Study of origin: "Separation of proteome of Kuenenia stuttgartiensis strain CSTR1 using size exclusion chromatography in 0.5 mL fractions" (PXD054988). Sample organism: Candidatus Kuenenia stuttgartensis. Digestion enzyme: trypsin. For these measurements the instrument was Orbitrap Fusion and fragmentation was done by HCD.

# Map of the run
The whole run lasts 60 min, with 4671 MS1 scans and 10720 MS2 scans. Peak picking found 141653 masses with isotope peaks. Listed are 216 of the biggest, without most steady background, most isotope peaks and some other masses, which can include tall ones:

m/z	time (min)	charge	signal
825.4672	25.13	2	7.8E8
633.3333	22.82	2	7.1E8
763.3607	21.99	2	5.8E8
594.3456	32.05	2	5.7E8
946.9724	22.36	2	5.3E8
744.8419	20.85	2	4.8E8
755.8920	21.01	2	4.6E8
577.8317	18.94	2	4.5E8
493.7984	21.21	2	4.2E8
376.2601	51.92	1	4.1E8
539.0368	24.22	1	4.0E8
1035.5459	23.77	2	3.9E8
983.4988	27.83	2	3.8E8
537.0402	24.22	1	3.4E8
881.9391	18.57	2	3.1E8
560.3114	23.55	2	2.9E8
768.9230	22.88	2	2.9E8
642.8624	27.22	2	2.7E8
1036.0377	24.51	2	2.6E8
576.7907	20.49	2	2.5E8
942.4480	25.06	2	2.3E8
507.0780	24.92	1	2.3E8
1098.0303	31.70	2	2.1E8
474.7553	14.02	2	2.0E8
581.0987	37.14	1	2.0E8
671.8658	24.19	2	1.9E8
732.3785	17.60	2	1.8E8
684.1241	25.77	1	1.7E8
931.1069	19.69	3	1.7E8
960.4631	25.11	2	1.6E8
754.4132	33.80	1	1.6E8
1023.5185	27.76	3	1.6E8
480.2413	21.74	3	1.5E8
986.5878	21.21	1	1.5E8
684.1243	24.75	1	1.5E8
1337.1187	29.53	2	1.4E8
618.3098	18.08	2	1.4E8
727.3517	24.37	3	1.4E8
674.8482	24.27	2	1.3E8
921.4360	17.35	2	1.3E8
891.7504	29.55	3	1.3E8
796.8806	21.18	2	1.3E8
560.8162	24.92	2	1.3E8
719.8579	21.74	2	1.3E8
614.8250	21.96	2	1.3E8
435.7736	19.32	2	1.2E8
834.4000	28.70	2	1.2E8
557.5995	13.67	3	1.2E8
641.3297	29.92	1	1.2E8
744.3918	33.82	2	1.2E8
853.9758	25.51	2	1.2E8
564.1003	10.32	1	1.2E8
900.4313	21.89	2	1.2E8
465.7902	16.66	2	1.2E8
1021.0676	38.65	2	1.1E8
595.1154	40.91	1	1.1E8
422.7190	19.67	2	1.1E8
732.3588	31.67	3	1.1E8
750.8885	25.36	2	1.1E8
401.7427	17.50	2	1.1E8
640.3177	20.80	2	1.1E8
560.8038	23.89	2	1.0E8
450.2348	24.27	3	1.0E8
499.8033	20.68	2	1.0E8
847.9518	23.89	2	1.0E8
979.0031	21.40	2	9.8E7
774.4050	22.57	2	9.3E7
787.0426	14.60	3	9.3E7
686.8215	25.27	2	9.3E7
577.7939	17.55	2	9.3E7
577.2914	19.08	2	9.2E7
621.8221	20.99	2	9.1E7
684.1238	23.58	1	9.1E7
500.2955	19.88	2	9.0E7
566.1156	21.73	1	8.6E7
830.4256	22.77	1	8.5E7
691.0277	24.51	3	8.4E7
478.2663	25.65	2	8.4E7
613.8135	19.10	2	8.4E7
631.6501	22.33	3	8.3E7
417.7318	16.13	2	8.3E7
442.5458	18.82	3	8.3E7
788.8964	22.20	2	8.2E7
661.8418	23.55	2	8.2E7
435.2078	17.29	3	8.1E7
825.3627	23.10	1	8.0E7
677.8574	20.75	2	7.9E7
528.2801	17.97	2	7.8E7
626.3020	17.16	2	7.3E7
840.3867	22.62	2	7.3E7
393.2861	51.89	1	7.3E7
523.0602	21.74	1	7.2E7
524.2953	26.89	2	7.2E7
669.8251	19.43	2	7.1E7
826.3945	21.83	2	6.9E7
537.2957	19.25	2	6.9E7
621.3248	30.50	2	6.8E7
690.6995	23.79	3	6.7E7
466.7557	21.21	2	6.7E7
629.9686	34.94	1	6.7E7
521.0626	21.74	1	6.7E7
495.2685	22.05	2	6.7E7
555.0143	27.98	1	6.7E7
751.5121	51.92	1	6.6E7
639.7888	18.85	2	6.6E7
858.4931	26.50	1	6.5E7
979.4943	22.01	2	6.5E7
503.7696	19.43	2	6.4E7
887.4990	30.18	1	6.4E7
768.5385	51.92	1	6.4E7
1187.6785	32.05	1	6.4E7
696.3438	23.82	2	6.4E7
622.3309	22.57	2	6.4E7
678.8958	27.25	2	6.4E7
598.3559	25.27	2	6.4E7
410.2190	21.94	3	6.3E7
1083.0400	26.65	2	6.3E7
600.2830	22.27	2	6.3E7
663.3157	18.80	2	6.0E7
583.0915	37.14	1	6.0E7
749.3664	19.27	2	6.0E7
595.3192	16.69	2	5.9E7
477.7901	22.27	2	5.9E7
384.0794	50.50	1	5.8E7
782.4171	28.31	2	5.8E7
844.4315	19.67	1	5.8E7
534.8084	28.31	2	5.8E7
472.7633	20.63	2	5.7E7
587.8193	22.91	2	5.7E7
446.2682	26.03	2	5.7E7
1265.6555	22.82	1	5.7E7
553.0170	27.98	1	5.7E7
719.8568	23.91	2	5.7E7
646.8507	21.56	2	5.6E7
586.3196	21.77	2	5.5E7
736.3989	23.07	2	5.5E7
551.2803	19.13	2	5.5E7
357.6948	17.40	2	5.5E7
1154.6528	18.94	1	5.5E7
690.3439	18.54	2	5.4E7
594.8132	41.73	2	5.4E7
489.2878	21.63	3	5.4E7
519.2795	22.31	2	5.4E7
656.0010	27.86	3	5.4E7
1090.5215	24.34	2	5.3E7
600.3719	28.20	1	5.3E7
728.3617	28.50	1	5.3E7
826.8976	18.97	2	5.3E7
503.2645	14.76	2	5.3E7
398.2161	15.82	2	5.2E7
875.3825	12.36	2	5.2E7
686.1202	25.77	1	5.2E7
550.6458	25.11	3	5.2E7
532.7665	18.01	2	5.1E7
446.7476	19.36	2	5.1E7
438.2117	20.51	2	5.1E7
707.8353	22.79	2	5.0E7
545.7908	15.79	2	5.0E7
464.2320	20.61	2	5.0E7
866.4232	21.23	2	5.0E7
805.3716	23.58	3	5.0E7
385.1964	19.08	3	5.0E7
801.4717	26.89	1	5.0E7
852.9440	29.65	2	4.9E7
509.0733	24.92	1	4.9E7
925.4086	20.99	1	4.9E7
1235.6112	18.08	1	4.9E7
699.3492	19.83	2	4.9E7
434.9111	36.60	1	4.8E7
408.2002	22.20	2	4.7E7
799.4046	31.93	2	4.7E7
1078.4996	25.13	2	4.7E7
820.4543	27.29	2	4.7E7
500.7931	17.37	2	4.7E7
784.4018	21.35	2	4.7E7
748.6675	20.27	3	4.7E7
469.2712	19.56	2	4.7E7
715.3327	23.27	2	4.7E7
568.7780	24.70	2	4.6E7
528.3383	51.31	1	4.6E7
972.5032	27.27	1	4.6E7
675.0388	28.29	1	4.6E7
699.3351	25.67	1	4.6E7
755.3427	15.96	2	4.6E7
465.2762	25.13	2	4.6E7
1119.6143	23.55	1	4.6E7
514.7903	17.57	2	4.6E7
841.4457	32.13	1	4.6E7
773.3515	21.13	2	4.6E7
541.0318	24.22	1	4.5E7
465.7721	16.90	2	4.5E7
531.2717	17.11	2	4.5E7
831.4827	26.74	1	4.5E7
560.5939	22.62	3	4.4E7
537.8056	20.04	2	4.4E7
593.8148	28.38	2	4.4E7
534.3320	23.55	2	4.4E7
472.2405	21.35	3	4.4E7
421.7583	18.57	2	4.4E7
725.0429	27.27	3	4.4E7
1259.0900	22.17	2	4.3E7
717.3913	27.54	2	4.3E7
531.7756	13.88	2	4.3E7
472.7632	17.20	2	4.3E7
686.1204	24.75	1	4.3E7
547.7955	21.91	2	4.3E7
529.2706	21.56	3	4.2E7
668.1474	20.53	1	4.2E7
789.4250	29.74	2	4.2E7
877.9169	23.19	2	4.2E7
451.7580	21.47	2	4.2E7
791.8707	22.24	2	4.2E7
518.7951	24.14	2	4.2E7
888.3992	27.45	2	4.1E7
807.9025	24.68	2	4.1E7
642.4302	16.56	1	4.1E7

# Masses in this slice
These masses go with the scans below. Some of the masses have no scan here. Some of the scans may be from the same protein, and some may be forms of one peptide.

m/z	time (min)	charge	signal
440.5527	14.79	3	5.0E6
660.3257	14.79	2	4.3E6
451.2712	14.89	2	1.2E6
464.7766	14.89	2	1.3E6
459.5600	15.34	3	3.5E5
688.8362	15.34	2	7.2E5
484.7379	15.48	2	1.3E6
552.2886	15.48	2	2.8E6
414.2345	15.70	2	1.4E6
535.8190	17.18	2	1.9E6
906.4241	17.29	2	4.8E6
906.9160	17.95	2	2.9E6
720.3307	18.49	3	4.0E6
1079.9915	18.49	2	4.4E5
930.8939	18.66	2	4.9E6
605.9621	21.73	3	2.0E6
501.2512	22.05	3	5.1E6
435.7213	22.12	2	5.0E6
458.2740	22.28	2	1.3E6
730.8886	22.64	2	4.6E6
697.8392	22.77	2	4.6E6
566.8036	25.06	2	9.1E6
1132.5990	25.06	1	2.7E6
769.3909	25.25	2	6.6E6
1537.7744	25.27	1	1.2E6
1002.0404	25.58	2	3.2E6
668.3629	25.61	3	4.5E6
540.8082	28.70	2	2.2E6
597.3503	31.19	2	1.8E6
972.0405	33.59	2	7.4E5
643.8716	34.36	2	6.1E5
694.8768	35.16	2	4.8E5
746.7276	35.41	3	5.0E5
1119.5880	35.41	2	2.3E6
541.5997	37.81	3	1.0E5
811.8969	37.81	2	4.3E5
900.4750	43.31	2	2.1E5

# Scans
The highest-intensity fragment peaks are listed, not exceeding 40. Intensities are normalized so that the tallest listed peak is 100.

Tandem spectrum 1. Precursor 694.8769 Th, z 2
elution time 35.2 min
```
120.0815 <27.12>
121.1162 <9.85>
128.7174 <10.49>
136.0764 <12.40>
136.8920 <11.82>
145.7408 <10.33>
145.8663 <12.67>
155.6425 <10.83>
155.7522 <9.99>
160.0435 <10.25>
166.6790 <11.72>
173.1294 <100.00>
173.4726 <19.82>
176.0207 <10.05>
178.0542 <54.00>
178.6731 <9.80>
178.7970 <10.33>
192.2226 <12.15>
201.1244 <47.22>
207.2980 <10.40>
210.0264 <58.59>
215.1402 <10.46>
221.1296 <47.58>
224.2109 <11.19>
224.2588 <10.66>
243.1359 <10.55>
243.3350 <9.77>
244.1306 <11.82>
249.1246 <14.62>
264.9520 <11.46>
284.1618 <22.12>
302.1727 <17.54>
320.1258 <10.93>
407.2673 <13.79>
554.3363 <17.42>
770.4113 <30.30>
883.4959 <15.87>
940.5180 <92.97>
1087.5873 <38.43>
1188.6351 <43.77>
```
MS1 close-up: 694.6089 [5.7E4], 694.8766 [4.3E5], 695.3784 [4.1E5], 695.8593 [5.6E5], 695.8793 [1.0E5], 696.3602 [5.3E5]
Peak identities:
407.27 y3 +FIK
554.34 y4 +F
770.41 y6 +TD
883.50 y7 +L
940.52 y8 +G
1087.59 y9 +F
1188.64 y10 +T
201.12 b2 +SI
302.17 b3 +T
284.16 b3-H2O
173.13 a2
215.14 int IT
221.13 int TF-CO
249.12 int TF
120.08 F immonium
Top hit: SITFGLTDFFIK
Assignment confidence: 99%
Source protein: Glycine cleavage system H protein (gcvH, Q1Q7G8, Kuenenia stuttgartiensis)

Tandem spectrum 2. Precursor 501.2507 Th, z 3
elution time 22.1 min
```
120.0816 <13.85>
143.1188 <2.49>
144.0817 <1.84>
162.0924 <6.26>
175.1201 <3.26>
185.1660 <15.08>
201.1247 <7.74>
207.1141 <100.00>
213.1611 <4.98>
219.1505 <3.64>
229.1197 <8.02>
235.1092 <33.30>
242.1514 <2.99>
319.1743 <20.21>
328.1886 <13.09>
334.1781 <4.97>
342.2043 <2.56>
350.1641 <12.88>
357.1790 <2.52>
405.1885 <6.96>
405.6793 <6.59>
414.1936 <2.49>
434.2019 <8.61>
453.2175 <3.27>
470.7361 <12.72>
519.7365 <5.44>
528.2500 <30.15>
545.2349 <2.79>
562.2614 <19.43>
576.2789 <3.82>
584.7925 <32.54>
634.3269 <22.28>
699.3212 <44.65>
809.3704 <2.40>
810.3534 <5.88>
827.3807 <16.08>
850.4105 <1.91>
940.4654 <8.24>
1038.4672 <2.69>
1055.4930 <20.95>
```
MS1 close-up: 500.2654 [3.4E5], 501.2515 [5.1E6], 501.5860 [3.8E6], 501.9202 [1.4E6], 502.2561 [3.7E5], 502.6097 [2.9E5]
Peak identities: nothing assigned
Top hit: no reliable match

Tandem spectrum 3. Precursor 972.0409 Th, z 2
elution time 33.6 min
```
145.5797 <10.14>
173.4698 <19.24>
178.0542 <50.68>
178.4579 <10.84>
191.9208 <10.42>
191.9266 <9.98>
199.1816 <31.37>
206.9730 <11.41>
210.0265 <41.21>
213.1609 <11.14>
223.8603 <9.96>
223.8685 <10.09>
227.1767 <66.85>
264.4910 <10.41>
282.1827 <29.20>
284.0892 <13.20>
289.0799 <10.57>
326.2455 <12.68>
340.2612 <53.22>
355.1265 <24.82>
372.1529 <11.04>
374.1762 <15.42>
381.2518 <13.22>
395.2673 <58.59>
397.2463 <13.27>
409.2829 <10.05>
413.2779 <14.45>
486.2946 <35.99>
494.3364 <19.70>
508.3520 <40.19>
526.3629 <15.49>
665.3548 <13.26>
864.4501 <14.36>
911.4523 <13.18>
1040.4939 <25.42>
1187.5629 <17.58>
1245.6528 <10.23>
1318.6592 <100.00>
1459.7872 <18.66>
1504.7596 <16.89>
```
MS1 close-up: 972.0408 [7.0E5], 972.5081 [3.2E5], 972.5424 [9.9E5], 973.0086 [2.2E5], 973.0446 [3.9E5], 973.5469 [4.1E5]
Peak identities:
665.35 y5
864.45 y8 +AGA
1318.66 y12
1504.76 y14 +SV
227.18 b2 +II
340.26 b3 +L
526.36 b5 +VS
508.35 b5-H2O
199.18 a2
326.25 int ILV
397.25 int SVPL
413.28 int ILVS
Top hit: IILVSVPLEDAGAKEEFL
Assignment confidence: 90%
Source protein: Membrane-associated zinc metalloprotease (KsCSTR_09190, Q1PZ35, Kuenenia stuttgartiensis)

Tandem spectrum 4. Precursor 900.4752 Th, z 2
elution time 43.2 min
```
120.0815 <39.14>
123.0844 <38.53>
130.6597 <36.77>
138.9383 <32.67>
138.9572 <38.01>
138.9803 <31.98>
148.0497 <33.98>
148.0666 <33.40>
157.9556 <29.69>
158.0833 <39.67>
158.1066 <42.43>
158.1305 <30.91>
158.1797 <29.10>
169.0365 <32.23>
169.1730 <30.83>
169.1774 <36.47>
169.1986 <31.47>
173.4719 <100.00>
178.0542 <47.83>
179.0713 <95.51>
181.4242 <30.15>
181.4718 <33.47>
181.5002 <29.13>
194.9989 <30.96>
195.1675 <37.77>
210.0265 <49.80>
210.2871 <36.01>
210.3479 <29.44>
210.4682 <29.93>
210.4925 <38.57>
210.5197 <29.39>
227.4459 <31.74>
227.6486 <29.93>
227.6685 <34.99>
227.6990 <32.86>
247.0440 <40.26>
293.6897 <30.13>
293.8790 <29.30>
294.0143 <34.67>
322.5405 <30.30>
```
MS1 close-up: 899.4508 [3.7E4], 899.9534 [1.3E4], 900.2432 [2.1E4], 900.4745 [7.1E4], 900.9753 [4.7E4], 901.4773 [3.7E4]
Peak identities: nothing assigned
Top hit: unknown

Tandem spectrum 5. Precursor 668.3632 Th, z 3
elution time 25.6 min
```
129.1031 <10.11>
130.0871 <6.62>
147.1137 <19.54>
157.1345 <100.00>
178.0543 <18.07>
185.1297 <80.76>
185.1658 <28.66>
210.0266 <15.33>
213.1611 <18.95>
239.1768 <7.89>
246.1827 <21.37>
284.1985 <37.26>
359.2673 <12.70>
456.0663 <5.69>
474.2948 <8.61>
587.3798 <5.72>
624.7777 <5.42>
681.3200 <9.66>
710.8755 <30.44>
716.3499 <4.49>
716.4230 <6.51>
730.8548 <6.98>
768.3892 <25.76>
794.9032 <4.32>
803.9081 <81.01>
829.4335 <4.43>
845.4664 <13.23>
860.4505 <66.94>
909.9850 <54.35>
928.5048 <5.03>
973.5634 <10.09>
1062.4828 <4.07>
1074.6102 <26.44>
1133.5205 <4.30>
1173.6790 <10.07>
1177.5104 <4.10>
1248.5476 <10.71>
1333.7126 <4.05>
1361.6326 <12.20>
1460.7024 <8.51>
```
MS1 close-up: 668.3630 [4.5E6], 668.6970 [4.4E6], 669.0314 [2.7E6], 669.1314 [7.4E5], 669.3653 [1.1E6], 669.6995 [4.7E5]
Peak identities:
147.11 y1 +K
246.18 y2 +V
359.27 y3 +I
474.29 y4 +D
587.38 y5 +I
716.42 y6 +E
845.47 y7 +E
973.56 y8 +K
1074.61 y9 +T
1173.68 y10 +V
1333.71 y11 +C(cam)
710.88 y12++ +S
768.39 y13++ +D
803.91 y14++ +A
860.45 y15++ +L
909.99 y16++ +V
185.13 b2 +AI
284.20 b3 +V
129.10 y1-H2O
130.09 y1-NH3
794.90 y14-H2O++
157.13 a2
185.17 int IV-CO
213.16 int IV
Top hit: AIVLADSC(cam)VTKEEIDIVK
Assignment confidence: 99%
Source protein: ATP synthase epsilon chain (atpC, Q1Q3G9, Kuenenia stuttgartiensis)

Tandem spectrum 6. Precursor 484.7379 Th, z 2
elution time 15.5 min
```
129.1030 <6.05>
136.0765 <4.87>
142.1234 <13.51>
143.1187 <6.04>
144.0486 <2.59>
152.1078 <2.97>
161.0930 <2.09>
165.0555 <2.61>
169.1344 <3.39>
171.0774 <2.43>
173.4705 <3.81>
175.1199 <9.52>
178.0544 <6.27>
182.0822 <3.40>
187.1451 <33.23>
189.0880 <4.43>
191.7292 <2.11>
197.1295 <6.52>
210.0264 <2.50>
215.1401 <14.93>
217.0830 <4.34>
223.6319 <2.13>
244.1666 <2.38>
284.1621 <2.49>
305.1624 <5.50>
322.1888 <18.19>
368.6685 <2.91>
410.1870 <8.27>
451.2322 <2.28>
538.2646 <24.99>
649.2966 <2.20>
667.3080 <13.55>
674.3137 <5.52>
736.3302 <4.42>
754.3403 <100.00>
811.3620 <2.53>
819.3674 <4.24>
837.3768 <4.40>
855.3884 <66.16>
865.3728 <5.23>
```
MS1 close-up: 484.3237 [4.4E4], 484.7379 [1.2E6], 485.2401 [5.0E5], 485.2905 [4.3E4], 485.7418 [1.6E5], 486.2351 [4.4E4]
Peak identities:
175.12 y1 +R
322.19 y2 +F
451.23 y3 +E
538.26 y4 +S
667.31 y5 +E
754.34 y6 +S
855.39 y7 +T
215.14 b2 +IT
305.16 y2-NH3
649.30 y5-H2O
736.33 y6-H2O
368.67 y6-H2O++
837.38 y7-H2O
197.13 b2-H2O
284.16 b3-H2O
187.15 a2
161.09 int TS-CO
171.08 int TS-H2O
189.09 int TS
217.08 int SE
Top hit: ITSESEFR
Assignment confidence: 99%
Source protein: Membrane-associated zinc metalloprotease (KsCSTR_09190, Q1PZ35, Kuenenia stuttgartiensis)

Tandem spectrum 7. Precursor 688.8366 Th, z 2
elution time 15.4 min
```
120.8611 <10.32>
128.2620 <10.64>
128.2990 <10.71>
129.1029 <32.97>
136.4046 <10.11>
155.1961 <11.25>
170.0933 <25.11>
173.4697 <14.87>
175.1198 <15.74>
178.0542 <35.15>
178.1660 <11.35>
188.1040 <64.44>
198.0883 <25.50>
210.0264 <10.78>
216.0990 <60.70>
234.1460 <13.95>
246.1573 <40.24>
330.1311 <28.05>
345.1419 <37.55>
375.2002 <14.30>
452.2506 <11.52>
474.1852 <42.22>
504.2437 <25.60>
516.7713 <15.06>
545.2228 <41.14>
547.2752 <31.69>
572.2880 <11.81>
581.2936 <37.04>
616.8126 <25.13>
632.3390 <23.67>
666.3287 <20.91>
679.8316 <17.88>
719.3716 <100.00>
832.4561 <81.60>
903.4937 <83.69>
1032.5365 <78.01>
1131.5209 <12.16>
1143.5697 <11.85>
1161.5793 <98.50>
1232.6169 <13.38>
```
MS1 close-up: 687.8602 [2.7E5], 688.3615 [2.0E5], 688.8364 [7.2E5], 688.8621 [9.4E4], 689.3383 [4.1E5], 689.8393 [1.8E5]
Peak identities:
175.12 y1 +R
246.16 y2 +A
375.20 y3 +E
504.24 y4 +E
632.34 y5 +K
719.37 y6 +S
832.46 y7 +L
903.49 y8 +A
452.25 y8++
1032.54 y9 +E
516.77 y9++
1161.58 y10 +E
581.29 y10++
1232.62 y11 +A
616.81 y11++
216.10 b2 +(cam)-SA
345.14 b3 +E
474.19 b4 +E
545.22 b5 +A
1131.52 b10
1143.57 y10-H2O
572.29 y10-H2O++
198.09 b2-H2O
188.10 a2
679.83 p-H2O++
330.13 int AEE
Top hit: (cam)-SAEEALSKEEAR
Assignment confidence: 90%
Source protein: ATP synthase epsilon chain (atpC, Q1Q3G9, Kuenenia stuttgartiensis)

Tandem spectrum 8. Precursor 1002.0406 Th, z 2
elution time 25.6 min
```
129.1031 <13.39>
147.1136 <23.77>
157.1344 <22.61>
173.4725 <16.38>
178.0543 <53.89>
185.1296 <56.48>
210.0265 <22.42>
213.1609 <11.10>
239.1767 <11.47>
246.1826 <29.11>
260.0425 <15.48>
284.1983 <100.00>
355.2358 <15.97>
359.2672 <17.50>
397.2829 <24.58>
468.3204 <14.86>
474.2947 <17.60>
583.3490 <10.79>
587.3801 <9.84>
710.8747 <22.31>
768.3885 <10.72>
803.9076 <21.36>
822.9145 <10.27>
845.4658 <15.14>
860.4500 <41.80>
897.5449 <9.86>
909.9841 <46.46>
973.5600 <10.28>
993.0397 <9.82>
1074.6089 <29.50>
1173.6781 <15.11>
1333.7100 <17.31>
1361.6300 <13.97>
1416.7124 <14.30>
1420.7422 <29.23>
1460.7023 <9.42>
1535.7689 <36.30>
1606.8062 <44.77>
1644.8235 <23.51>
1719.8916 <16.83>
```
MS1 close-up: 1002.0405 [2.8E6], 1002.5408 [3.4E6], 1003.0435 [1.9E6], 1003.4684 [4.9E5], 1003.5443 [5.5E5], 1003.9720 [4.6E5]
The same neutral mass as scan 5, at another charge and at about the same time. The peaks in common include that scan's y9, y10, y11, y12++, y13++, y14++, y15++ and y16++.
Peak identities:
147.11 y1 +K
246.18 y2 +V
359.27 y3 +I
474.29 y4 +D
587.38 y5 +I
845.47 y7 +EE
973.56 y8 +K
1074.61 y9 +T
1173.68 y10 +V
1333.71 y11 +C(cam)
1420.74 y12 +S
710.87 y12++
1535.77 y13 +D
768.39 y13++
1606.81 y14 +A
803.91 y14++
1719.89 y15 +L
860.45 y15++
909.98 y16++ +V
185.13 b2 +AI
284.20 b3 +V
397.28 b4 +L
468.32 b5 +A
583.35 b6 +D
1416.71 b13
1644.82 b15 +ID
822.91 b15++
129.10 y1-H2O
157.13 a2
993.04 p-H2O++
213.16 int IV
Top hit: AIVLADSC(cam)VTKEEIDIVK
Assignment confidence: 99%
Source protein: ATP synthase epsilon chain (atpC, Q1Q3G9, Kuenenia stuttgartiensis)

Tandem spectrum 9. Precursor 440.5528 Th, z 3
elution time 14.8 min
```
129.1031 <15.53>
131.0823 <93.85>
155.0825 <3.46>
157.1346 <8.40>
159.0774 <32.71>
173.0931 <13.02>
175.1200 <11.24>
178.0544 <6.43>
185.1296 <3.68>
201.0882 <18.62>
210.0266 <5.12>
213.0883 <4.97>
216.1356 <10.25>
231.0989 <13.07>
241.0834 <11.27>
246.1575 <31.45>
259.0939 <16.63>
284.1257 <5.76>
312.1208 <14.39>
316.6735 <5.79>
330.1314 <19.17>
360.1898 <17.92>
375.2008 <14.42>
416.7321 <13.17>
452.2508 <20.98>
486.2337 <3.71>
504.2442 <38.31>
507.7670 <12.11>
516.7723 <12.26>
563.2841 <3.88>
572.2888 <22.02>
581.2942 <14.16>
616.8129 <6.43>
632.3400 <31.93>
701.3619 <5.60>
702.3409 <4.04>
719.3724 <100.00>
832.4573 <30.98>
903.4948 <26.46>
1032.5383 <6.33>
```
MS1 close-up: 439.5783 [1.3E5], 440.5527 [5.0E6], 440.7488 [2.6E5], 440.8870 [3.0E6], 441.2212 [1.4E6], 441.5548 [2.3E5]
Compared with scan 7, this peptide measures about 57.02 Da lighter. Shared peaks include that scan's y6, y7, y8, y8++, y9, y9++, y10++ and y11++. Shifted by that mass: that scan's b2 to 159.08.
Peak identities:
175.12 y1 +R
246.16 y2 +A
375.20 y3 +E
504.24 y4 +E
632.34 y5 +K
316.67 y5++
719.37 y6 +S
360.19 y6++
832.46 y7 +L
416.73 y7++
903.49 y8 +A
452.25 y8++
1032.54 y9 +E
516.77 y9++
581.29 y10++ +E
616.81 y11++ +A
159.08 b2 +SA
486.23 y4-H2O
701.36 y6-H2O
702.34 y6-NH3
507.77 y9-H2O++
572.29 y10-H2O++
131.08 a2
157.13 int AL-CO
173.09 int AE-CO
185.13 int AL
201.09 int AE
216.14 int SK
231.10 int EE-CO
241.08 int EE-H2O
259.09 int EE
312.12 int AEE-H2O
330.13 int AEE
Top hit: SAEEALSKEEAR
Assignment confidence: 99%
Source protein: ATP synthase epsilon chain (atpC, Q1Q3G9, Kuenenia stuttgartiensis)

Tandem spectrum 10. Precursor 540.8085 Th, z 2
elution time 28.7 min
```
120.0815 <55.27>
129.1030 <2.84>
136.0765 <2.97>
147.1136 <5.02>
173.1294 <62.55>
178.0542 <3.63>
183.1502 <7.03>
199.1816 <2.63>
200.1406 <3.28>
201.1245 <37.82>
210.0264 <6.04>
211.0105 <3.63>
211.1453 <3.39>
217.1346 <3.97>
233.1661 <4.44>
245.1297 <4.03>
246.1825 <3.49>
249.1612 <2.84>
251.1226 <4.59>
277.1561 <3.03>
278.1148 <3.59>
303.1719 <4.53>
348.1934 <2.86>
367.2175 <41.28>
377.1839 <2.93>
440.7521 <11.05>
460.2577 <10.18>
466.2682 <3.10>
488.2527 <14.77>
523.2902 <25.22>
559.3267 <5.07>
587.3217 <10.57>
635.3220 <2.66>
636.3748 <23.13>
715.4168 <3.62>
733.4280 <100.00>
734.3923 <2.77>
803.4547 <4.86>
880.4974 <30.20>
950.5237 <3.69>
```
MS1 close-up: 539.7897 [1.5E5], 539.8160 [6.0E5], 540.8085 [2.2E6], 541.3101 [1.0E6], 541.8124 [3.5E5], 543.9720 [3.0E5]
Peak identities:
147.11 y1 +K
246.18 y2 +V
466.27 y4 +GY
523.29 y5 +G
636.37 y6 +L
733.43 y7 +P
367.22 y7++
880.50 y8 +F
440.75 y8++
201.12 b2 +SL
348.19 b3 +F
129.10 y1-H2O
173.13 a2
183.15 int PL-CO
211.15 int PL
217.13 int FP-CO
245.13 int FP
278.11 int GGY
377.18 int GGYV
488.25 int PLGGY
587.32 int PLGGYV
120.08 F immonium
136.08 Y immonium
Top hit: SLFPLGGYVK
Assignment confidence: 99%
Source protein: Membrane-associated zinc metalloprotease (KsCSTR_09190, Q1PZ35, Kuenenia stuttgartiensis)

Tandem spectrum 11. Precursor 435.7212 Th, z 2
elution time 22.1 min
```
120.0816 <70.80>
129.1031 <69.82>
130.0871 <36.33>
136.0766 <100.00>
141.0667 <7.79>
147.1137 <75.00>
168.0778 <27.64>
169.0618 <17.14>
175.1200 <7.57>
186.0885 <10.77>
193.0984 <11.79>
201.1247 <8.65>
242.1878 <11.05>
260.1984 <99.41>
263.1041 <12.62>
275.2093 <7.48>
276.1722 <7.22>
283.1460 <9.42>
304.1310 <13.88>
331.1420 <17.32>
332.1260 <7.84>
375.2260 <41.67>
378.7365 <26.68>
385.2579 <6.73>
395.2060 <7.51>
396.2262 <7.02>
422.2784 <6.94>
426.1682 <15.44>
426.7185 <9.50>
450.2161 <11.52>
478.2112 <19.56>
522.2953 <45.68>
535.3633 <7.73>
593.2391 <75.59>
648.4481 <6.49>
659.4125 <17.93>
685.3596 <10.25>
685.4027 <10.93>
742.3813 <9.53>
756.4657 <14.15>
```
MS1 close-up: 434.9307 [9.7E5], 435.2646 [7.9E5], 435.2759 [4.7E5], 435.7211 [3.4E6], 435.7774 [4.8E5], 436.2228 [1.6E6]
Peak identities: nothing assigned
Top hit: unidentified

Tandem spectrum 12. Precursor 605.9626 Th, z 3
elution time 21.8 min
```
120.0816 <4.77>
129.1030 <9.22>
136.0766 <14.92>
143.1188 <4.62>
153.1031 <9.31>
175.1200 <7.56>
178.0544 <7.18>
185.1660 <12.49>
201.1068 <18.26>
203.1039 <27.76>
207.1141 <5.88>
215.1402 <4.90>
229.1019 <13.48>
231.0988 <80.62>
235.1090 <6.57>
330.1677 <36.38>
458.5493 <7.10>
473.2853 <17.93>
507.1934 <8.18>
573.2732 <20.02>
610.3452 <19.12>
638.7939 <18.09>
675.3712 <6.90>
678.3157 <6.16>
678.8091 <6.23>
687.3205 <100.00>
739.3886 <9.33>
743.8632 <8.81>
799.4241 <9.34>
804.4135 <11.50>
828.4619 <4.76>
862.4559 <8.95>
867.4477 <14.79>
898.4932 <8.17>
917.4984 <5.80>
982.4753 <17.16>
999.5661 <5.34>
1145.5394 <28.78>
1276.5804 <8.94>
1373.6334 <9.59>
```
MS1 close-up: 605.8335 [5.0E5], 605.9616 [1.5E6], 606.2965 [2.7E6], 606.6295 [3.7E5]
Peak identities:
175.12 y1 +R
473.29 y4 +GLQ
610.35 y5 +H
739.39 y6 +E
867.45 y7 +Q
982.48 y8 +D
1145.54 y9 +Y
573.27 y9++
1276.58 y10 +M
638.79 y10++
1373.63 y11 +P
687.32 y11++
743.86 y12++ +I
231.10 b2 +TE
330.17 b3 +V
678.32 y11-H2O++
678.81 y11-NH3++
203.10 a2
201.11 int PM-CO
229.10 int PM
507.19 int PMYD
136.08 Y immonium
Top hit: TEVIPMYDQEHGLQR
Assignment confidence: 99%
Source protein: Membrane-associated zinc metalloprotease (KsCSTR_09190, Q1PZ35, Kuenenia stuttgartiensis)

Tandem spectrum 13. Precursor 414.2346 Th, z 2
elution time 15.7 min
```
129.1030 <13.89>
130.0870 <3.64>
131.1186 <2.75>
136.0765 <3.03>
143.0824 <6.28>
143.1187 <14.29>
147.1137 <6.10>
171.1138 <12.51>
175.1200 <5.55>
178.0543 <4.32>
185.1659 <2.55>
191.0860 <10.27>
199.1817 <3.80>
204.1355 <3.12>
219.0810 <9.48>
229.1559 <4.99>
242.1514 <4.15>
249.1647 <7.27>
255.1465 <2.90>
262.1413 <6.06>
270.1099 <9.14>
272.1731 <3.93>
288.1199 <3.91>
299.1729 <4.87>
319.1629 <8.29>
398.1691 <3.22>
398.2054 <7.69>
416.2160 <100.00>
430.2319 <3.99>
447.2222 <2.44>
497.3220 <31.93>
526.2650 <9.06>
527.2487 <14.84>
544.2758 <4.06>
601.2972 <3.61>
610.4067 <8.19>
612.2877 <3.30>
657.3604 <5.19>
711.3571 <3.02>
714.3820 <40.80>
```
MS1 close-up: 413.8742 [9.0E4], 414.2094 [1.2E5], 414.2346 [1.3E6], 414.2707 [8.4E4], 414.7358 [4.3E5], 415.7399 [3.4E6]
Peak identities:
147.11 y1 +K
262.14 y2 +D
319.16 y3 +G
416.22 y4 +P
544.28 y5 +Q
657.36 y6 +L
714.38 y7 +G
171.11 b2 +IG
129.10 y1-H2O
130.09 y1-NH3
398.21 y4-H2O
526.27 y5-H2O
527.25 y5-NH3
143.12 a2
242.15 int LQ
270.11 int PGD
299.17 int GLQ
398.17 int QPGD
Top hit: IGLQPGDK
Assignment confidence: 99%
Source protein: Membrane-associated zinc metalloprotease (KsCSTR_09190, Q1PZ35, Kuenenia stuttgartiensis)

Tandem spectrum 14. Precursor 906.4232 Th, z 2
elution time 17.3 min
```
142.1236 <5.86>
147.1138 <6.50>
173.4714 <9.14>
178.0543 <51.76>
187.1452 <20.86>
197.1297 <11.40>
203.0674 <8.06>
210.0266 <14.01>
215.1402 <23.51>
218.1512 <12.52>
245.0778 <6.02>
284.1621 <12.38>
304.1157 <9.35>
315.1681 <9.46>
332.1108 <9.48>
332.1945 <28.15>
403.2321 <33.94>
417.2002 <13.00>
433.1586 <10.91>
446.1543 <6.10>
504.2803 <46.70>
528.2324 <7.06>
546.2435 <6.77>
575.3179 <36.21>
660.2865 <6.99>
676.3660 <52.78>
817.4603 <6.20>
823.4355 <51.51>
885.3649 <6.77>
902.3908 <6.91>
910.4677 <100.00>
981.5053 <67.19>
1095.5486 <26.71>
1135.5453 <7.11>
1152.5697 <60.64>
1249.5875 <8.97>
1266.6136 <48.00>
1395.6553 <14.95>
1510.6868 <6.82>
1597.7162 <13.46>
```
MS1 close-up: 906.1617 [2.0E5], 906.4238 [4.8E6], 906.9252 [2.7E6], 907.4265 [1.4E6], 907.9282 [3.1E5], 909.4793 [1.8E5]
Peak identities:
147.11 y1 +K
218.15 y2 +A
332.19 y3 +N
403.23 y4 +A
504.28 y5 +T
575.32 y6 +A
676.37 y7 +T
823.44 y8 +F
910.47 y9 +S
981.51 y10 +A
1095.55 y11 +N
1152.57 y12 +G
1266.61 y13 +N
1395.66 y14 +E
1510.69 y15 +D
1597.72 y16 +S
215.14 b2 +LT
417.20 b4 +SD
546.24 b5 +E
660.29 b6 +N
902.39 b9 +GNA
315.17 y3-NH3
1135.55 y12-NH3
1249.59 y13-NH3
197.13 b2-H2O
284.16 b3-H2O
528.23 b5-H2O
885.36 b9-NH3
187.15 a2
203.07 int SD
245.08 int DE
304.12 int TSD
332.11 int SDE
433.16 int TSDE
446.15 int SDEN
Top hit: LTSDENGNASFTATANAK
Assignment confidence: 99%
Source protein: Similar to chromosomal condensation regulatory protein (kuste4197, Q1Q4M6, Kuenenia stuttgartiensis)

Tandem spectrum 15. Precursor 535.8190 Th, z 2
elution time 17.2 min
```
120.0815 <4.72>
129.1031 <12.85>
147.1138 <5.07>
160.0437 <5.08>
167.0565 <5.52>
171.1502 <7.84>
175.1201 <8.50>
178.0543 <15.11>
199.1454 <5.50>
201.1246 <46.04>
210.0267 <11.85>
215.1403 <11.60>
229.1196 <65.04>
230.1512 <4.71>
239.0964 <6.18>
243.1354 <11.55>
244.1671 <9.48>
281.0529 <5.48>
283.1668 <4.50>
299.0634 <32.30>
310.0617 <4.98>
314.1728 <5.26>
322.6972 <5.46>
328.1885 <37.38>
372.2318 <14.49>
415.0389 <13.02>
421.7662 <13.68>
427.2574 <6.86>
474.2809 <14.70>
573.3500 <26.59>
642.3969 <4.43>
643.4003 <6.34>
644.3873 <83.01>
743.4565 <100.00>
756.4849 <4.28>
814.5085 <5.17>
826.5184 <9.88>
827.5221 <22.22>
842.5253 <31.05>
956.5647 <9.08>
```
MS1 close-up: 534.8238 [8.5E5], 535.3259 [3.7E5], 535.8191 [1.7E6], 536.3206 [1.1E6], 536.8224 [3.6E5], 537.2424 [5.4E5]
Peak identities:
175.12 y1 +R
474.28 y4 +NGK
573.35 y5 +V
644.39 y6 +A
322.70 y6++
743.46 y7 +V
372.23 y7++
842.53 y8 +V
421.77 y8++
229.12 b2 +DL
328.19 b3 +V
427.26 b4 +V
201.12 a2
171.15 int VV-CO
199.15 int VV
Top hit: DLVVAVNGKR
Assignment confidence: 99%
Source protein: Membrane-associated zinc metalloprotease (KsCSTR_09190, Q1PZ35, Kuenenia stuttgartiensis)

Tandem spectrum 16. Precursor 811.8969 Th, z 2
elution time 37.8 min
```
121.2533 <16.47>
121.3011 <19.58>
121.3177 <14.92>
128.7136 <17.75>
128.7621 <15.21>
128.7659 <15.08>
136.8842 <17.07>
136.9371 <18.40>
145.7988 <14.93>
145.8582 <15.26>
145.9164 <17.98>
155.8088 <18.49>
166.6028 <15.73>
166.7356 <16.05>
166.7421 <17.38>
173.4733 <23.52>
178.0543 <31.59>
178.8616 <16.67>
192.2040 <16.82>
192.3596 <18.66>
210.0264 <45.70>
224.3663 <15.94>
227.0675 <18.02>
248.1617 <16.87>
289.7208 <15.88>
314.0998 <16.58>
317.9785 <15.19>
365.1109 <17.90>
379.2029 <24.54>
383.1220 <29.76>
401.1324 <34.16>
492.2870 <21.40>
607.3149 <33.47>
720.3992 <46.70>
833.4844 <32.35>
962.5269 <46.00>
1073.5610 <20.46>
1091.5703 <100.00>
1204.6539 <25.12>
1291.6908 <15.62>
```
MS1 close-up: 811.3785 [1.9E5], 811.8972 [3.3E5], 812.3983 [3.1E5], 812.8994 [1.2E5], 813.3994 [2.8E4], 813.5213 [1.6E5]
Peak identities:
248.16 y2 +TK
379.20 y3 +M
492.29 y4 +L
607.31 y5 +D
720.40 y6 +I
833.48 y7 +I
962.53 y8 +E
1091.57 y9 +E
1204.65 y10 +I
1291.69 y11 +S
1073.56 y9-H2O
227.07 b2-H2O
314.10 b3-H2O
401.13 b4-H2O
Top hit: EDSSIEEIIDLMTK
Assignment confidence: 99%
Source protein: CBS domain-containing protein (kustc1028, Q1PX27, Kuenenia stuttgartiensis)

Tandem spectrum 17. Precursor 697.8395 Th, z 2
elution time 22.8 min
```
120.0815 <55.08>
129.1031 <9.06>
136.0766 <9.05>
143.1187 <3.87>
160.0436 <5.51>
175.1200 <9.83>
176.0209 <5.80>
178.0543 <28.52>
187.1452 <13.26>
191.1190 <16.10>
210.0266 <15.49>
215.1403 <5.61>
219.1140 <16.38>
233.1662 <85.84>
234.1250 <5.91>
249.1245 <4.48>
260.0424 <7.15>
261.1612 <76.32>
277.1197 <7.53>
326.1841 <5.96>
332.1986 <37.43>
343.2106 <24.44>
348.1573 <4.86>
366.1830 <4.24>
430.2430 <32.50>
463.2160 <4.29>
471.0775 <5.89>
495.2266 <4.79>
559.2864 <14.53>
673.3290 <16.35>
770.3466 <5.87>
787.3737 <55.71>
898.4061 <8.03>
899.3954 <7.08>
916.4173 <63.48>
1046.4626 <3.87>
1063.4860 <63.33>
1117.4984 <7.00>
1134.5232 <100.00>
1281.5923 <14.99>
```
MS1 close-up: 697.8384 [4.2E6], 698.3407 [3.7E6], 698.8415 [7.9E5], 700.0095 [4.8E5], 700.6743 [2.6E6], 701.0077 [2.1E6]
Peak identities:
175.12 y1 +R
343.21 y3 +PA
430.24 y4 +S
559.29 y5 +E
673.33 y6 +N
787.37 y7 +N
916.42 y8 +E
1063.49 y9 +F
1134.52 y10 +A
1281.59 y11 +F
261.16 b2 +IF
332.20 b3 +A
326.18 y3-NH3
770.35 y7-NH3
898.41 y8-H2O
899.40 y8-NH3
1046.46 y9-NH3
1117.50 y10-NH3
233.17 a2
191.12 int FA-CO
219.11 int FA
249.12 int FE-CO
277.12 int FE
348.16 int AFE
366.18 int FAF
495.23 int FAFE
120.08 F immonium
Top hit: IFAFENNESPAR
Assignment confidence: 99%
Source protein: Membrane-associated zinc metalloprotease (KsCSTR_09190, Q1PZ35, Kuenenia stuttgartiensis)

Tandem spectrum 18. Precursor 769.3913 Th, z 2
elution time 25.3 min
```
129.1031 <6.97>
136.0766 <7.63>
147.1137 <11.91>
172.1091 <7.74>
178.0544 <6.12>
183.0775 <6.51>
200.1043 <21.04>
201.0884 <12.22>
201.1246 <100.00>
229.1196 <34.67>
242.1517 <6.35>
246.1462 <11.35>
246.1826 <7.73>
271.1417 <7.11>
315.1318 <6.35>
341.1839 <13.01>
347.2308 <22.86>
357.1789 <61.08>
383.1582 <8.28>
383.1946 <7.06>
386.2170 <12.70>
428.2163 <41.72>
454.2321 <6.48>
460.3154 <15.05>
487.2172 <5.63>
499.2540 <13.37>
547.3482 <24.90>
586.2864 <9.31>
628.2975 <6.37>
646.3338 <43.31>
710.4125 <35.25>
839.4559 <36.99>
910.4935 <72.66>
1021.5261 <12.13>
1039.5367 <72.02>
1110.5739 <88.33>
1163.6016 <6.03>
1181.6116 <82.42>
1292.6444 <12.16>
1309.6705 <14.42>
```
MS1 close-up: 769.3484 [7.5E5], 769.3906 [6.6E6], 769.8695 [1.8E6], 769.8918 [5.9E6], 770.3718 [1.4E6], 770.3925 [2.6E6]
Peak identities:
147.11 y1 +K
246.18 y2 +V
347.23 y3 +T
460.32 y4 +L
547.35 y5 +S
710.41 y6 +Y
839.46 y7 +E
910.49 y8 +A
1039.54 y9 +E
1110.57 y10 +A
1181.61 y11 +A
1309.67 y12 +Q
229.12 b2 +DI
357.18 b3 +Q
428.22 b4 +A
499.25 b5 +A
628.30 b6 +E
129.10 y1-H2O
1021.53 y9-H2O
1163.60 y11-H2O
1292.64 y12-NH3
646.33 y12-H2O++
201.12 a2
172.11 int QA-CO
183.08 int AE-H2O
200.10 int QA
201.09 int AE
242.15 int IQ
271.14 int QAA
136.08 Y immonium
Top hit: DIQAAEAEYSLTVK
Assignment confidence: 99%
Source protein: Small ribosomal subunit protein bS20 (rpsT, Q1PYZ4, Kuenenia stuttgartiensis)

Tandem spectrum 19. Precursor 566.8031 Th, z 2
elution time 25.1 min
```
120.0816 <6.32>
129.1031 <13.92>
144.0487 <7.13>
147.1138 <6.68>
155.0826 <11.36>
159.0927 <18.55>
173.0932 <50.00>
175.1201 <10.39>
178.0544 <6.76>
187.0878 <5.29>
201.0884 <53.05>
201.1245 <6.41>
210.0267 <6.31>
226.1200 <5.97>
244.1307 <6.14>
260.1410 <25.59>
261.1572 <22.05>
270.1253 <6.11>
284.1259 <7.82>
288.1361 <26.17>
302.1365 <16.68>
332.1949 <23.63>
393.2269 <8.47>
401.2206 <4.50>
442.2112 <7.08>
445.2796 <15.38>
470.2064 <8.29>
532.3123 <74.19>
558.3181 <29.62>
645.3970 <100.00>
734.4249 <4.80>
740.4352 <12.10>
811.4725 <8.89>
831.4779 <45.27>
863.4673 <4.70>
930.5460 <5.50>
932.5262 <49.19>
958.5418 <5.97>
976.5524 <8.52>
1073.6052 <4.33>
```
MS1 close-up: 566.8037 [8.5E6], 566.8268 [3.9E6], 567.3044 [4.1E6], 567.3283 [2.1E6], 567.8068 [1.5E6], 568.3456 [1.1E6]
Peak identities:
147.11 y1 +K
261.16 y2 +N
332.19 y3 +A
445.28 y4 +L
532.31 y5 +S
645.40 y6 +L
831.48 y7 +W
932.53 y8 +T
201.09 b2 +AE
302.14 b3 +T
129.10 y1-H2O
244.13 y2-NH3
284.13 b3-H2O
470.21 b4-H2O
173.09 a2
201.12 int LS
260.14 int TW-CO
270.13 int TW-H2O
288.14 int TW
401.22 int TWL
159.09 W immonium
Top hit: AETWLSLANK
Assignment confidence: 99%
Source protein: ATP synthase epsilon chain (atpC, Q1Q3G9, Kuenenia stuttgartiensis)

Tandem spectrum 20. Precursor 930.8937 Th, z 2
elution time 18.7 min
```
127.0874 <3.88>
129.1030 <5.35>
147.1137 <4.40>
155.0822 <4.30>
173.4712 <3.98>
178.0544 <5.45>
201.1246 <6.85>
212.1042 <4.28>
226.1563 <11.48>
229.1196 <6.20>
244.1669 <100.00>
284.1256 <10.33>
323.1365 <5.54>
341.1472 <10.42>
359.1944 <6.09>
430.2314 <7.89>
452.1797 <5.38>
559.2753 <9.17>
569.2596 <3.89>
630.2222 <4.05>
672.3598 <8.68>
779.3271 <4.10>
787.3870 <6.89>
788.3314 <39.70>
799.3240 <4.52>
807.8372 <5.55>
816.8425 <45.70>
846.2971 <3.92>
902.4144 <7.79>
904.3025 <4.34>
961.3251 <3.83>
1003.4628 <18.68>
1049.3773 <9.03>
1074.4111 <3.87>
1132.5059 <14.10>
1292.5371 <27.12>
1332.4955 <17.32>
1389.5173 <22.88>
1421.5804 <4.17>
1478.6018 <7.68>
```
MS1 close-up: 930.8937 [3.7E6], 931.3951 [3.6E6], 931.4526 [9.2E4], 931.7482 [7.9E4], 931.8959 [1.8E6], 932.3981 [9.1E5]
Peak identities:
147.11 y1 +K
244.17 y2 +P
359.19 y3 +D
430.23 y4 +A
559.28 y5 +E
672.36 y6 +I
787.39 y7 +D
902.41 y8 +D
1003.46 y9 +T
1132.51 y10 +E
1292.54 y11 +C(cam)
1421.58 y12 +E
1478.60 y13 +G
788.33 y14++ +P
816.84 y15++ +G
229.12 b2 +VE
569.26 b6
1074.41 b10
129.10 y1-H2O
226.16 y2-H2O
779.33 y14-H2O++
807.84 y15-H2O++
201.12 a2
127.09 int GP-CO
155.08 int GP
212.10 int GPG
284.13 int EGP
341.15 int EGPG
Top hit: VEGPGEC(cam)ETDDIEADPK
Assignment confidence: 99%
Source protein: Similar to chromosomal condensation regulatory protein (kuste4197, Q1Q4M6, Kuenenia stuttgartiensis)

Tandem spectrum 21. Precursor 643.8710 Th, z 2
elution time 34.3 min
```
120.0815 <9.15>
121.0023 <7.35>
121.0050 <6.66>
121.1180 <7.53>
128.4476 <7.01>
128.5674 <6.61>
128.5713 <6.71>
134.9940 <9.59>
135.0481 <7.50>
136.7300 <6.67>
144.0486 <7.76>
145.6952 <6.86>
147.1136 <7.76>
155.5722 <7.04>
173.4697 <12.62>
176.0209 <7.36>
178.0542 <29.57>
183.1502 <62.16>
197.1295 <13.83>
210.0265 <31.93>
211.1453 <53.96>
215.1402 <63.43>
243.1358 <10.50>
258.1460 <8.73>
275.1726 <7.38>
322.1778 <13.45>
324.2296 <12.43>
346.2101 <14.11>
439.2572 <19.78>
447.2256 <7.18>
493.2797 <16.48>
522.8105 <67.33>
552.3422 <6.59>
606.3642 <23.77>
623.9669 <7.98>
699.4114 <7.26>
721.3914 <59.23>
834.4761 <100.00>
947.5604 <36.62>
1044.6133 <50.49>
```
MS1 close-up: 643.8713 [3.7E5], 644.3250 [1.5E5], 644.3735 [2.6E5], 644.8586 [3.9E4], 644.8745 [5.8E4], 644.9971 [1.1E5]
Peak identities:
147.11 y1 +K
275.17 y2 +Q
346.21 y3 +A
493.28 y4 +F
606.36 y5 +L
721.39 y6 +D
834.48 y7 +I
947.56 y8 +L
1044.61 y9 +P
522.81 y9++
243.14 b2 +EL
258.15 y2-NH3
322.18 b3-H2O
215.14 a2
183.15 int LP-CO
211.15 int LP
324.23 int LPL
439.26 int PLID
447.23 int DLFA
552.34 int PLIDL
699.41 int PLIDLF
120.08 F immonium
Top hit: ELPLIDLFAQK
Assignment confidence: 99%
Source protein: Uncharacterized protein (KsCSTR_40360, Q1Q7P1, Kuenenia stuttgartiensis)

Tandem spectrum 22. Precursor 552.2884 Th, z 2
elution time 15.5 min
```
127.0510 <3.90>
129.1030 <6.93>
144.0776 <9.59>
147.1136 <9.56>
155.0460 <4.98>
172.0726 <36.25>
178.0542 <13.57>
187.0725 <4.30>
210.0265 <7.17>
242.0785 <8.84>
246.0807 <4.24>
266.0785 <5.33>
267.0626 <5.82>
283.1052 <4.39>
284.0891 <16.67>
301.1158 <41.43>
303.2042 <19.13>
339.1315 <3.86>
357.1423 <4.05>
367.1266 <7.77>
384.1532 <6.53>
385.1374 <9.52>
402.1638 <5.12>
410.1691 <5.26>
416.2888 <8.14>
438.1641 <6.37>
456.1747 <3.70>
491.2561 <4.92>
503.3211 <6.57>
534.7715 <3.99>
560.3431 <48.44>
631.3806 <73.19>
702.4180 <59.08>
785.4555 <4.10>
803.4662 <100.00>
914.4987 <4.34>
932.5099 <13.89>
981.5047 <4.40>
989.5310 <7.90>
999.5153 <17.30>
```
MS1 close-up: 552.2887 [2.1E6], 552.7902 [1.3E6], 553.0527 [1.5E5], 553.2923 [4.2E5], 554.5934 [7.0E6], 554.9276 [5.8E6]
Peak identities:
147.11 y1 +K
303.20 y3 +GV
416.29 y4 +I
503.32 y5 +S
560.34 y6 +G
631.38 y7 +A
702.42 y8 +A
803.47 y9 +T
932.51 y10 +E
989.53 y11 +G
172.07 b2 +NG
301.12 b3 +E
402.16 b4 +T
129.10 y1-H2O
785.46 y9-H2O
914.50 y10-H2O
155.05 b2-NH3
283.11 b3-H2O
284.09 b3-NH3
384.15 b4-H2O
385.14 b4-NH3
456.17 b5-NH3
144.08 a2
187.07 int GE
Top hit: NGETAAGSIGVK
Assignment confidence: 99%
Source protein: Membrane-associated zinc metalloprotease (KsCSTR_09190, Q1PZ35, Kuenenia stuttgartiensis)

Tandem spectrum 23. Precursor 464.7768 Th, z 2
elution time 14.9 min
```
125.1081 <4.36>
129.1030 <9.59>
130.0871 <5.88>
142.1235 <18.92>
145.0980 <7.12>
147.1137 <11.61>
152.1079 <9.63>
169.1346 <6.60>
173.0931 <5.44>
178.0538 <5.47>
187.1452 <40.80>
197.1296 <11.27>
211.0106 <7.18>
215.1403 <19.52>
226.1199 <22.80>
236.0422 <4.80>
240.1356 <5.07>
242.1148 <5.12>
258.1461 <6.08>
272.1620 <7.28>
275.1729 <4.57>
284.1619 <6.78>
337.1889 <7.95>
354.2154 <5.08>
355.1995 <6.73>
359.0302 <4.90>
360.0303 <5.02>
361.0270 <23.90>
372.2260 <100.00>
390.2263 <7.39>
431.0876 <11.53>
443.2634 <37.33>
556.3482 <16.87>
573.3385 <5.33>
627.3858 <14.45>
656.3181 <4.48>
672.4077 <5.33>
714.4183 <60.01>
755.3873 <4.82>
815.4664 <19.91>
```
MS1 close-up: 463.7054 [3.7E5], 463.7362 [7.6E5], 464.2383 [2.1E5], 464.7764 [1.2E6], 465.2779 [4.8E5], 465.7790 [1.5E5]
Peak identities:
147.11 y1 +K
275.17 y2 +Q
372.23 y3 +P
443.26 y4 +A
556.35 y5 +I
627.39 y6 +A
714.42 y7 +S
815.47 y8 +T
215.14 b2 +LT
129.10 y1-H2O
130.09 y1-NH3
258.15 y2-NH3
354.22 y3-H2O
197.13 b2-H2O
284.16 b3-H2O
355.20 b4-H2O
187.15 a2
226.12 int PQ
272.16 int SAI
Top hit: LTSAIAPQK
Assignment confidence: 99%
Source protein: Membrane-associated zinc metalloprotease (KsCSTR_09190, Q1PZ35, Kuenenia stuttgartiensis)

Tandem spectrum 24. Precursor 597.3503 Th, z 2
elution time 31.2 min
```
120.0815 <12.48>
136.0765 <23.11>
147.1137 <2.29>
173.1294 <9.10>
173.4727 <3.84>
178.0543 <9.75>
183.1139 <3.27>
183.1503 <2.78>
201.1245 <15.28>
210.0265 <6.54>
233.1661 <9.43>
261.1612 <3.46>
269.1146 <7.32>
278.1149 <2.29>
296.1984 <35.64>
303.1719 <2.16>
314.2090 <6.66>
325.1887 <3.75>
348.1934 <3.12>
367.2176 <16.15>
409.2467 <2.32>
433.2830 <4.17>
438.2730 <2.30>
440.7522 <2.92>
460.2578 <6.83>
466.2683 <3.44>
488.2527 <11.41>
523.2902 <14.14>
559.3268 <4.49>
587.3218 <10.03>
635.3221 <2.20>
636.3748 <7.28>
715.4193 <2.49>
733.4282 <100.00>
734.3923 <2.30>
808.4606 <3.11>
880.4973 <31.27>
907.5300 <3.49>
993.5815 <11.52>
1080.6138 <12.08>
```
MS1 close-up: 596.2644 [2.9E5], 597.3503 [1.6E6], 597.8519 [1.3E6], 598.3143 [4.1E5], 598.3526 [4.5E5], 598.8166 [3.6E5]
Compared with scan 10, the neutral mass is about 113.08 Da heavier. The peaks in common include that scan's y1, y4, y5, y6, y7, y7++, y8 and y8++. Shifted by that mass: scan 10's b2 to 314.21 (b3 here).
Peak identities:
147.11 y1 +K
409.25 y3 +YV
466.27 y4 +G
523.29 y5 +G
636.37 y6 +L
733.43 y7 +P
367.22 y7++
880.50 y8 +F
440.75 y8++
993.58 y9 +L
1080.61 y10 +S
201.12 b2 +LS
314.21 b3 +L
183.11 b2-H2O
296.20 b3-H2O
173.13 a2
233.17 int LF-CO
261.16 int LF
278.11 int GGY
325.19 int PLGG
348.19 int SLF
488.25 int PLGGY
587.32 int PLGGYV
120.08 F immonium
136.08 Y immonium
Top hit: LSLFPLGGYVK
Assignment confidence: 99%
Source protein: Membrane-associated zinc metalloprotease (KsCSTR_09190, Q1PZ35, Kuenenia stuttgartiensis)

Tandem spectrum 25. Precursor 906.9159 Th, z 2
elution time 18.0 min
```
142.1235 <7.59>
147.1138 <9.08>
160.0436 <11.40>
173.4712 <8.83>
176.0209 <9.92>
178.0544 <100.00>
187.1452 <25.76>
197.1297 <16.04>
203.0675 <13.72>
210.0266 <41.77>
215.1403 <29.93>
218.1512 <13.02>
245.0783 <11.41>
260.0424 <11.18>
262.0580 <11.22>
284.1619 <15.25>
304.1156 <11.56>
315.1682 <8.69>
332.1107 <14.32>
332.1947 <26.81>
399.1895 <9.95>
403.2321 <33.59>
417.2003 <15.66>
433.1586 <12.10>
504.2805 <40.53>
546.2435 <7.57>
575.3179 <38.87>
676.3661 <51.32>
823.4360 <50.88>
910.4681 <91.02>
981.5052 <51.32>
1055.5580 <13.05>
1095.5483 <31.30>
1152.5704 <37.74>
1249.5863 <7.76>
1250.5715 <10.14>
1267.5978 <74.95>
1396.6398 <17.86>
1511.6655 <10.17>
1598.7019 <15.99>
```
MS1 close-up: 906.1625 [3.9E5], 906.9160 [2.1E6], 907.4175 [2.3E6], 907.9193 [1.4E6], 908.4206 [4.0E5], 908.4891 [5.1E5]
Against scan 14, this peptide measures about 0.99 Da heavier. Shared peaks include scan 14's y5, y6, y7, y8, y9, y10, y11 and y12. Moved by the same mass: that scan's y13 to 1267.60, y14 to 1396.64, y15 to 1511.67, y16 to 1598.70.
Peak identities:
147.11 y1 +K
218.15 y2 +A
332.19 y3 +N
403.23 y4 +A
504.28 y5 +T
575.32 y6 +A
676.37 y7 +T
823.44 y8 +F
910.47 y9 +S
981.51 y10 +A
1095.55 y11 +N
1152.57 y12 +G
1267.60 y13 +N(deam)
1396.64 y14 +E
1511.67 y15 +D
1598.70 y16 +S
215.14 b2 +LT
417.20 b4 +SD
546.24 b5 +E
315.17 y3-NH3
1249.59 y13-H2O
1250.57 y13-NH3
197.13 b2-H2O
284.16 b3-H2O
399.19 b4-H2O
187.15 a2
203.07 int SD
245.08 int DE
304.12 int TSD
332.11 int SDE
433.16 int TSDE
Top hit: LTSDEN(deam)GNASFTATANAK
Assignment confidence: 99%
Source protein: Similar to chromosomal condensation regulatory protein (kuste4197, Q1Q4M6, Kuenenia stuttgartiensis)

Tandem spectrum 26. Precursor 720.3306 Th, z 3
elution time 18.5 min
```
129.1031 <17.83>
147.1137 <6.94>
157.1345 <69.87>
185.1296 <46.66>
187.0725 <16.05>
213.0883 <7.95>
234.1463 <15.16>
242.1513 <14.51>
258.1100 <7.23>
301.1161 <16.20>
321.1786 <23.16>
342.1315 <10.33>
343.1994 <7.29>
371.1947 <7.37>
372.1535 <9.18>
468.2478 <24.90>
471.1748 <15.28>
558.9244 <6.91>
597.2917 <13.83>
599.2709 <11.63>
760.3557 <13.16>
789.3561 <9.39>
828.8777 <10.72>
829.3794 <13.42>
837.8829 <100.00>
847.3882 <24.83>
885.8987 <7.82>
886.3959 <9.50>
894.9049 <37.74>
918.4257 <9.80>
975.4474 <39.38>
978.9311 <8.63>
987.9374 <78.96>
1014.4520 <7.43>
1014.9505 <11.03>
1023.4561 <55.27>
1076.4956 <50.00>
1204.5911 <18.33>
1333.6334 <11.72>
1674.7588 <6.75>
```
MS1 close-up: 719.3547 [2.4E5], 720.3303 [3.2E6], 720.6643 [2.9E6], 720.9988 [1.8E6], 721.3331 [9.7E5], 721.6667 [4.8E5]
Peak identities:
147.11 y1 +K
234.15 y2 +S
321.18 y3 +S
468.25 y4 +F
597.29 y5 +E
760.36 y6 +Y
847.39 y7 +S
918.43 y8 +A
975.45 y9 +G
1076.50 y10 +T
1204.59 y11 +K
1333.63 y12 +E
789.36 y14++ +DE
1674.76 y15 +P
837.88 y15++
894.90 y16++ +N
987.94 y18++ +GE
1023.46 y19++ +A
185.13 b2 +LA
242.15 b3 +G
371.19 b4 +E
129.10 y1-H2O
829.38 y7-H2O
828.88 y15-H2O++
885.90 y16-H2O++
886.40 y16-NH3++
978.93 y18-H2O++
1014.45 y19-H2O++
1014.95 y19-NH3++
157.13 a2
343.20 a4
187.07 int GE
213.09 int PD
258.11 int AGE
301.12 int GEN
342.13 int PDE
372.15 int AGEN
471.17 int PDEE
599.27 int PDEEK
Top hit: LAGENPDEEKTGASYEFSSK
Assignment confidence: 99%
Source protein: Membrane-associated zinc metalloprotease (KsCSTR_09190, Q1PZ35, Kuenenia stuttgartiensis)

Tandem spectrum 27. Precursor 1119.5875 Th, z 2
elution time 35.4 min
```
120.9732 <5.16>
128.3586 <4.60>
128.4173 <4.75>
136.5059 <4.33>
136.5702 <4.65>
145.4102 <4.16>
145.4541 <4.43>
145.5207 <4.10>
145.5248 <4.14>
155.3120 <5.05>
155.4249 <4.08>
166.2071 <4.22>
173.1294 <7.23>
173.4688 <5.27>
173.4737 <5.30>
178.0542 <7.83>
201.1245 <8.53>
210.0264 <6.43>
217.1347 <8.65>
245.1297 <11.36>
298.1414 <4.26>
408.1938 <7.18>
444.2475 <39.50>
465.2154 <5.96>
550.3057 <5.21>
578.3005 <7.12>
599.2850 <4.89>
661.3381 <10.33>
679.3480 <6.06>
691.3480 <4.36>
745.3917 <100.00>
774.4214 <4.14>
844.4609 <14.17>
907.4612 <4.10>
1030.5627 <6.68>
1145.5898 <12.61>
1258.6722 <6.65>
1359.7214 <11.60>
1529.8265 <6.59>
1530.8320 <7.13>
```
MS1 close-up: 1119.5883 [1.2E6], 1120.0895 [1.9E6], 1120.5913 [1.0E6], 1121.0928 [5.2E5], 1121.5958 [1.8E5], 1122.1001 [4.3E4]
Peak identities:
444.25 y4
745.39 y7 +PGF
844.46 y8 +V
1030.56 y10 +SV
1145.59 y11 +D
1258.67 y12 +I
1359.72 y13 +T
1529.83 y15 +GL
201.12 b2 +SI
691.35 b6-H2O
173.13 a2
217.13 int PF-CO
245.13 int PF
298.14 int PAE
408.19 int PFY
465.22 int PFYG
578.30 int PFYGL
599.29 int PGFPAE
679.35 int PFYGLT
1530.83 y15 iso1
Top hit: SITPFYGLTIDSVVPGFPAEK
Assignment confidence: 90%
Source protein: Membrane-associated zinc metalloprotease (KsCSTR_09190, Q1PZ35, Kuenenia stuttgartiensis)

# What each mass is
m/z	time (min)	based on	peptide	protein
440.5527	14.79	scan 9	SAEEALSKEEAR	atpC
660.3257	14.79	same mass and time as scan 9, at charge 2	SAEEALSKEEAR	atpC
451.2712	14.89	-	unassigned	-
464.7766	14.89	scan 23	LTSAIAPQK	Membrane-associated zinc metalloprotease (Q1PZ35)
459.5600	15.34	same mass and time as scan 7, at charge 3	(cam)-SAEEALSKEEAR	atpC
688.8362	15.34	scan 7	(cam)-SAEEALSKEEAR	atpC
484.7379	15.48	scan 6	ITSESEFR	Membrane-associated zinc metalloprotease (Q1PZ35)
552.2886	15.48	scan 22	NGETAAGSIGVK	Membrane-associated zinc metalloprotease (Q1PZ35)
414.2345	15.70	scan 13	IGLQPGDK	Membrane-associated zinc metalloprotease (Q1PZ35)
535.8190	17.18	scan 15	DLVVAVNGKR	Membrane-associated zinc metalloprotease (Q1PZ35)
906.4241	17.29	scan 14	LTSDENGNASFTATANAK	Similar to chromosomal condensation regulatory protein (Q1Q4M6)
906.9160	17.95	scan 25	LTSDEN(deam)GNASFTATANAK	Similar to chromosomal condensation regulatory protein (Q1Q4M6)
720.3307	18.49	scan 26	LAGENPDEEKTGASYEFSSK	Membrane-associated zinc metalloprotease (Q1PZ35)
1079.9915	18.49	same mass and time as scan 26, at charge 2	LAGENPDEEKTGASYEFSSK	Membrane-associated zinc metalloprotease (Q1PZ35)
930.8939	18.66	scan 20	VEGPGEC(cam)ETDDIEADPK	Similar to chromosomal condensation regulatory protein (Q1Q4M6)
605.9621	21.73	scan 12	TEVIPMYDQEHGLQR	Membrane-associated zinc metalloprotease (Q1PZ35)
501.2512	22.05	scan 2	unassigned	-
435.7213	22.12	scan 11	unassigned	-
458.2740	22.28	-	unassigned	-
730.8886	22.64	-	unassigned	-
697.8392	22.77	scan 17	IFAFENNESPAR	Membrane-associated zinc metalloprotease (Q1PZ35)
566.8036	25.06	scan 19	AETWLSLANK	atpC
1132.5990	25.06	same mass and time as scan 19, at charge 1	AETWLSLANK	atpC
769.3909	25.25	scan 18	DIQAAEAEYSLTVK	rpsT
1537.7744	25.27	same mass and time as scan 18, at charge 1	DIQAAEAEYSLTVK	rpsT
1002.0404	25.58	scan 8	AIVLADSC(cam)VTKEEIDIVK	atpC
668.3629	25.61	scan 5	AIVLADSC(cam)VTKEEIDIVK	atpC
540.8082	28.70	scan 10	SLFPLGGYVK	Membrane-associated zinc metalloprotease (Q1PZ35)
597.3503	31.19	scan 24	LSLFPLGGYVK	Membrane-associated zinc metalloprotease (Q1PZ35)
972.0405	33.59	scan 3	IILVSVPLEDAGAKEEFL	Membrane-associated zinc metalloprotease (Q1PZ35)
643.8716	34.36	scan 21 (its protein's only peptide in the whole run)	ELPLIDLFAQK	Uncharacterized protein (Q1Q7P1) (rests on one peptide)
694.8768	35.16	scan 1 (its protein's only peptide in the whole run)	SITFGLTDFFIK	gcvH (rests on one peptide)
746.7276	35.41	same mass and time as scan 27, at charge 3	SITPFYGLTIDSVVPGFPAEK	Membrane-associated zinc metalloprotease (Q1PZ35)
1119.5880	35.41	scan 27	SITPFYGLTIDSVVPGFPAEK	Membrane-associated zinc metalloprotease (Q1PZ35)
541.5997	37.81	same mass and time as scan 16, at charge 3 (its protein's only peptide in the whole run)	EDSSIEEIIDLMTK	CBS domain-containing protein (Q1PX27) (rests on one peptide)
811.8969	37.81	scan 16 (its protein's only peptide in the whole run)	EDSSIEEIIDLMTK	CBS domain-containing protein (Q1PX27) (rests on one peptide)
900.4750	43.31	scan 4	unassigned	-

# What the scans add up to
- Scans 3, 6, 10, 12, 13, 15, 17, 22, 23, 24, 26 and 27: 12 peptides of Membrane-associated zinc metalloprotease (KsCSTR_09190, Q1PZ35, Kuenenia stuttgartiensis). These scans cover residues 62-92, 191-205, 219-230, 238-255, 356-373, 375-403 and 441-461 of its 603 residues.
- Scans 5, 7, 8, 9 and 19: 3 peptides of ATP synthase epsilon chain (atpC, Q1Q3G9, Kuenenia stuttgartiensis). These scans cover residues 77-94, 101-112 and 125-134 of its 134 residues.
- Scans 14, 20 and 25: 2 peptides of Similar to chromosomal condensation regulatory protein (kuste4197, Q1Q4M6, Kuenenia stuttgartiensis). These scans cover residues 517-533 and 581-598 of its 620 residues.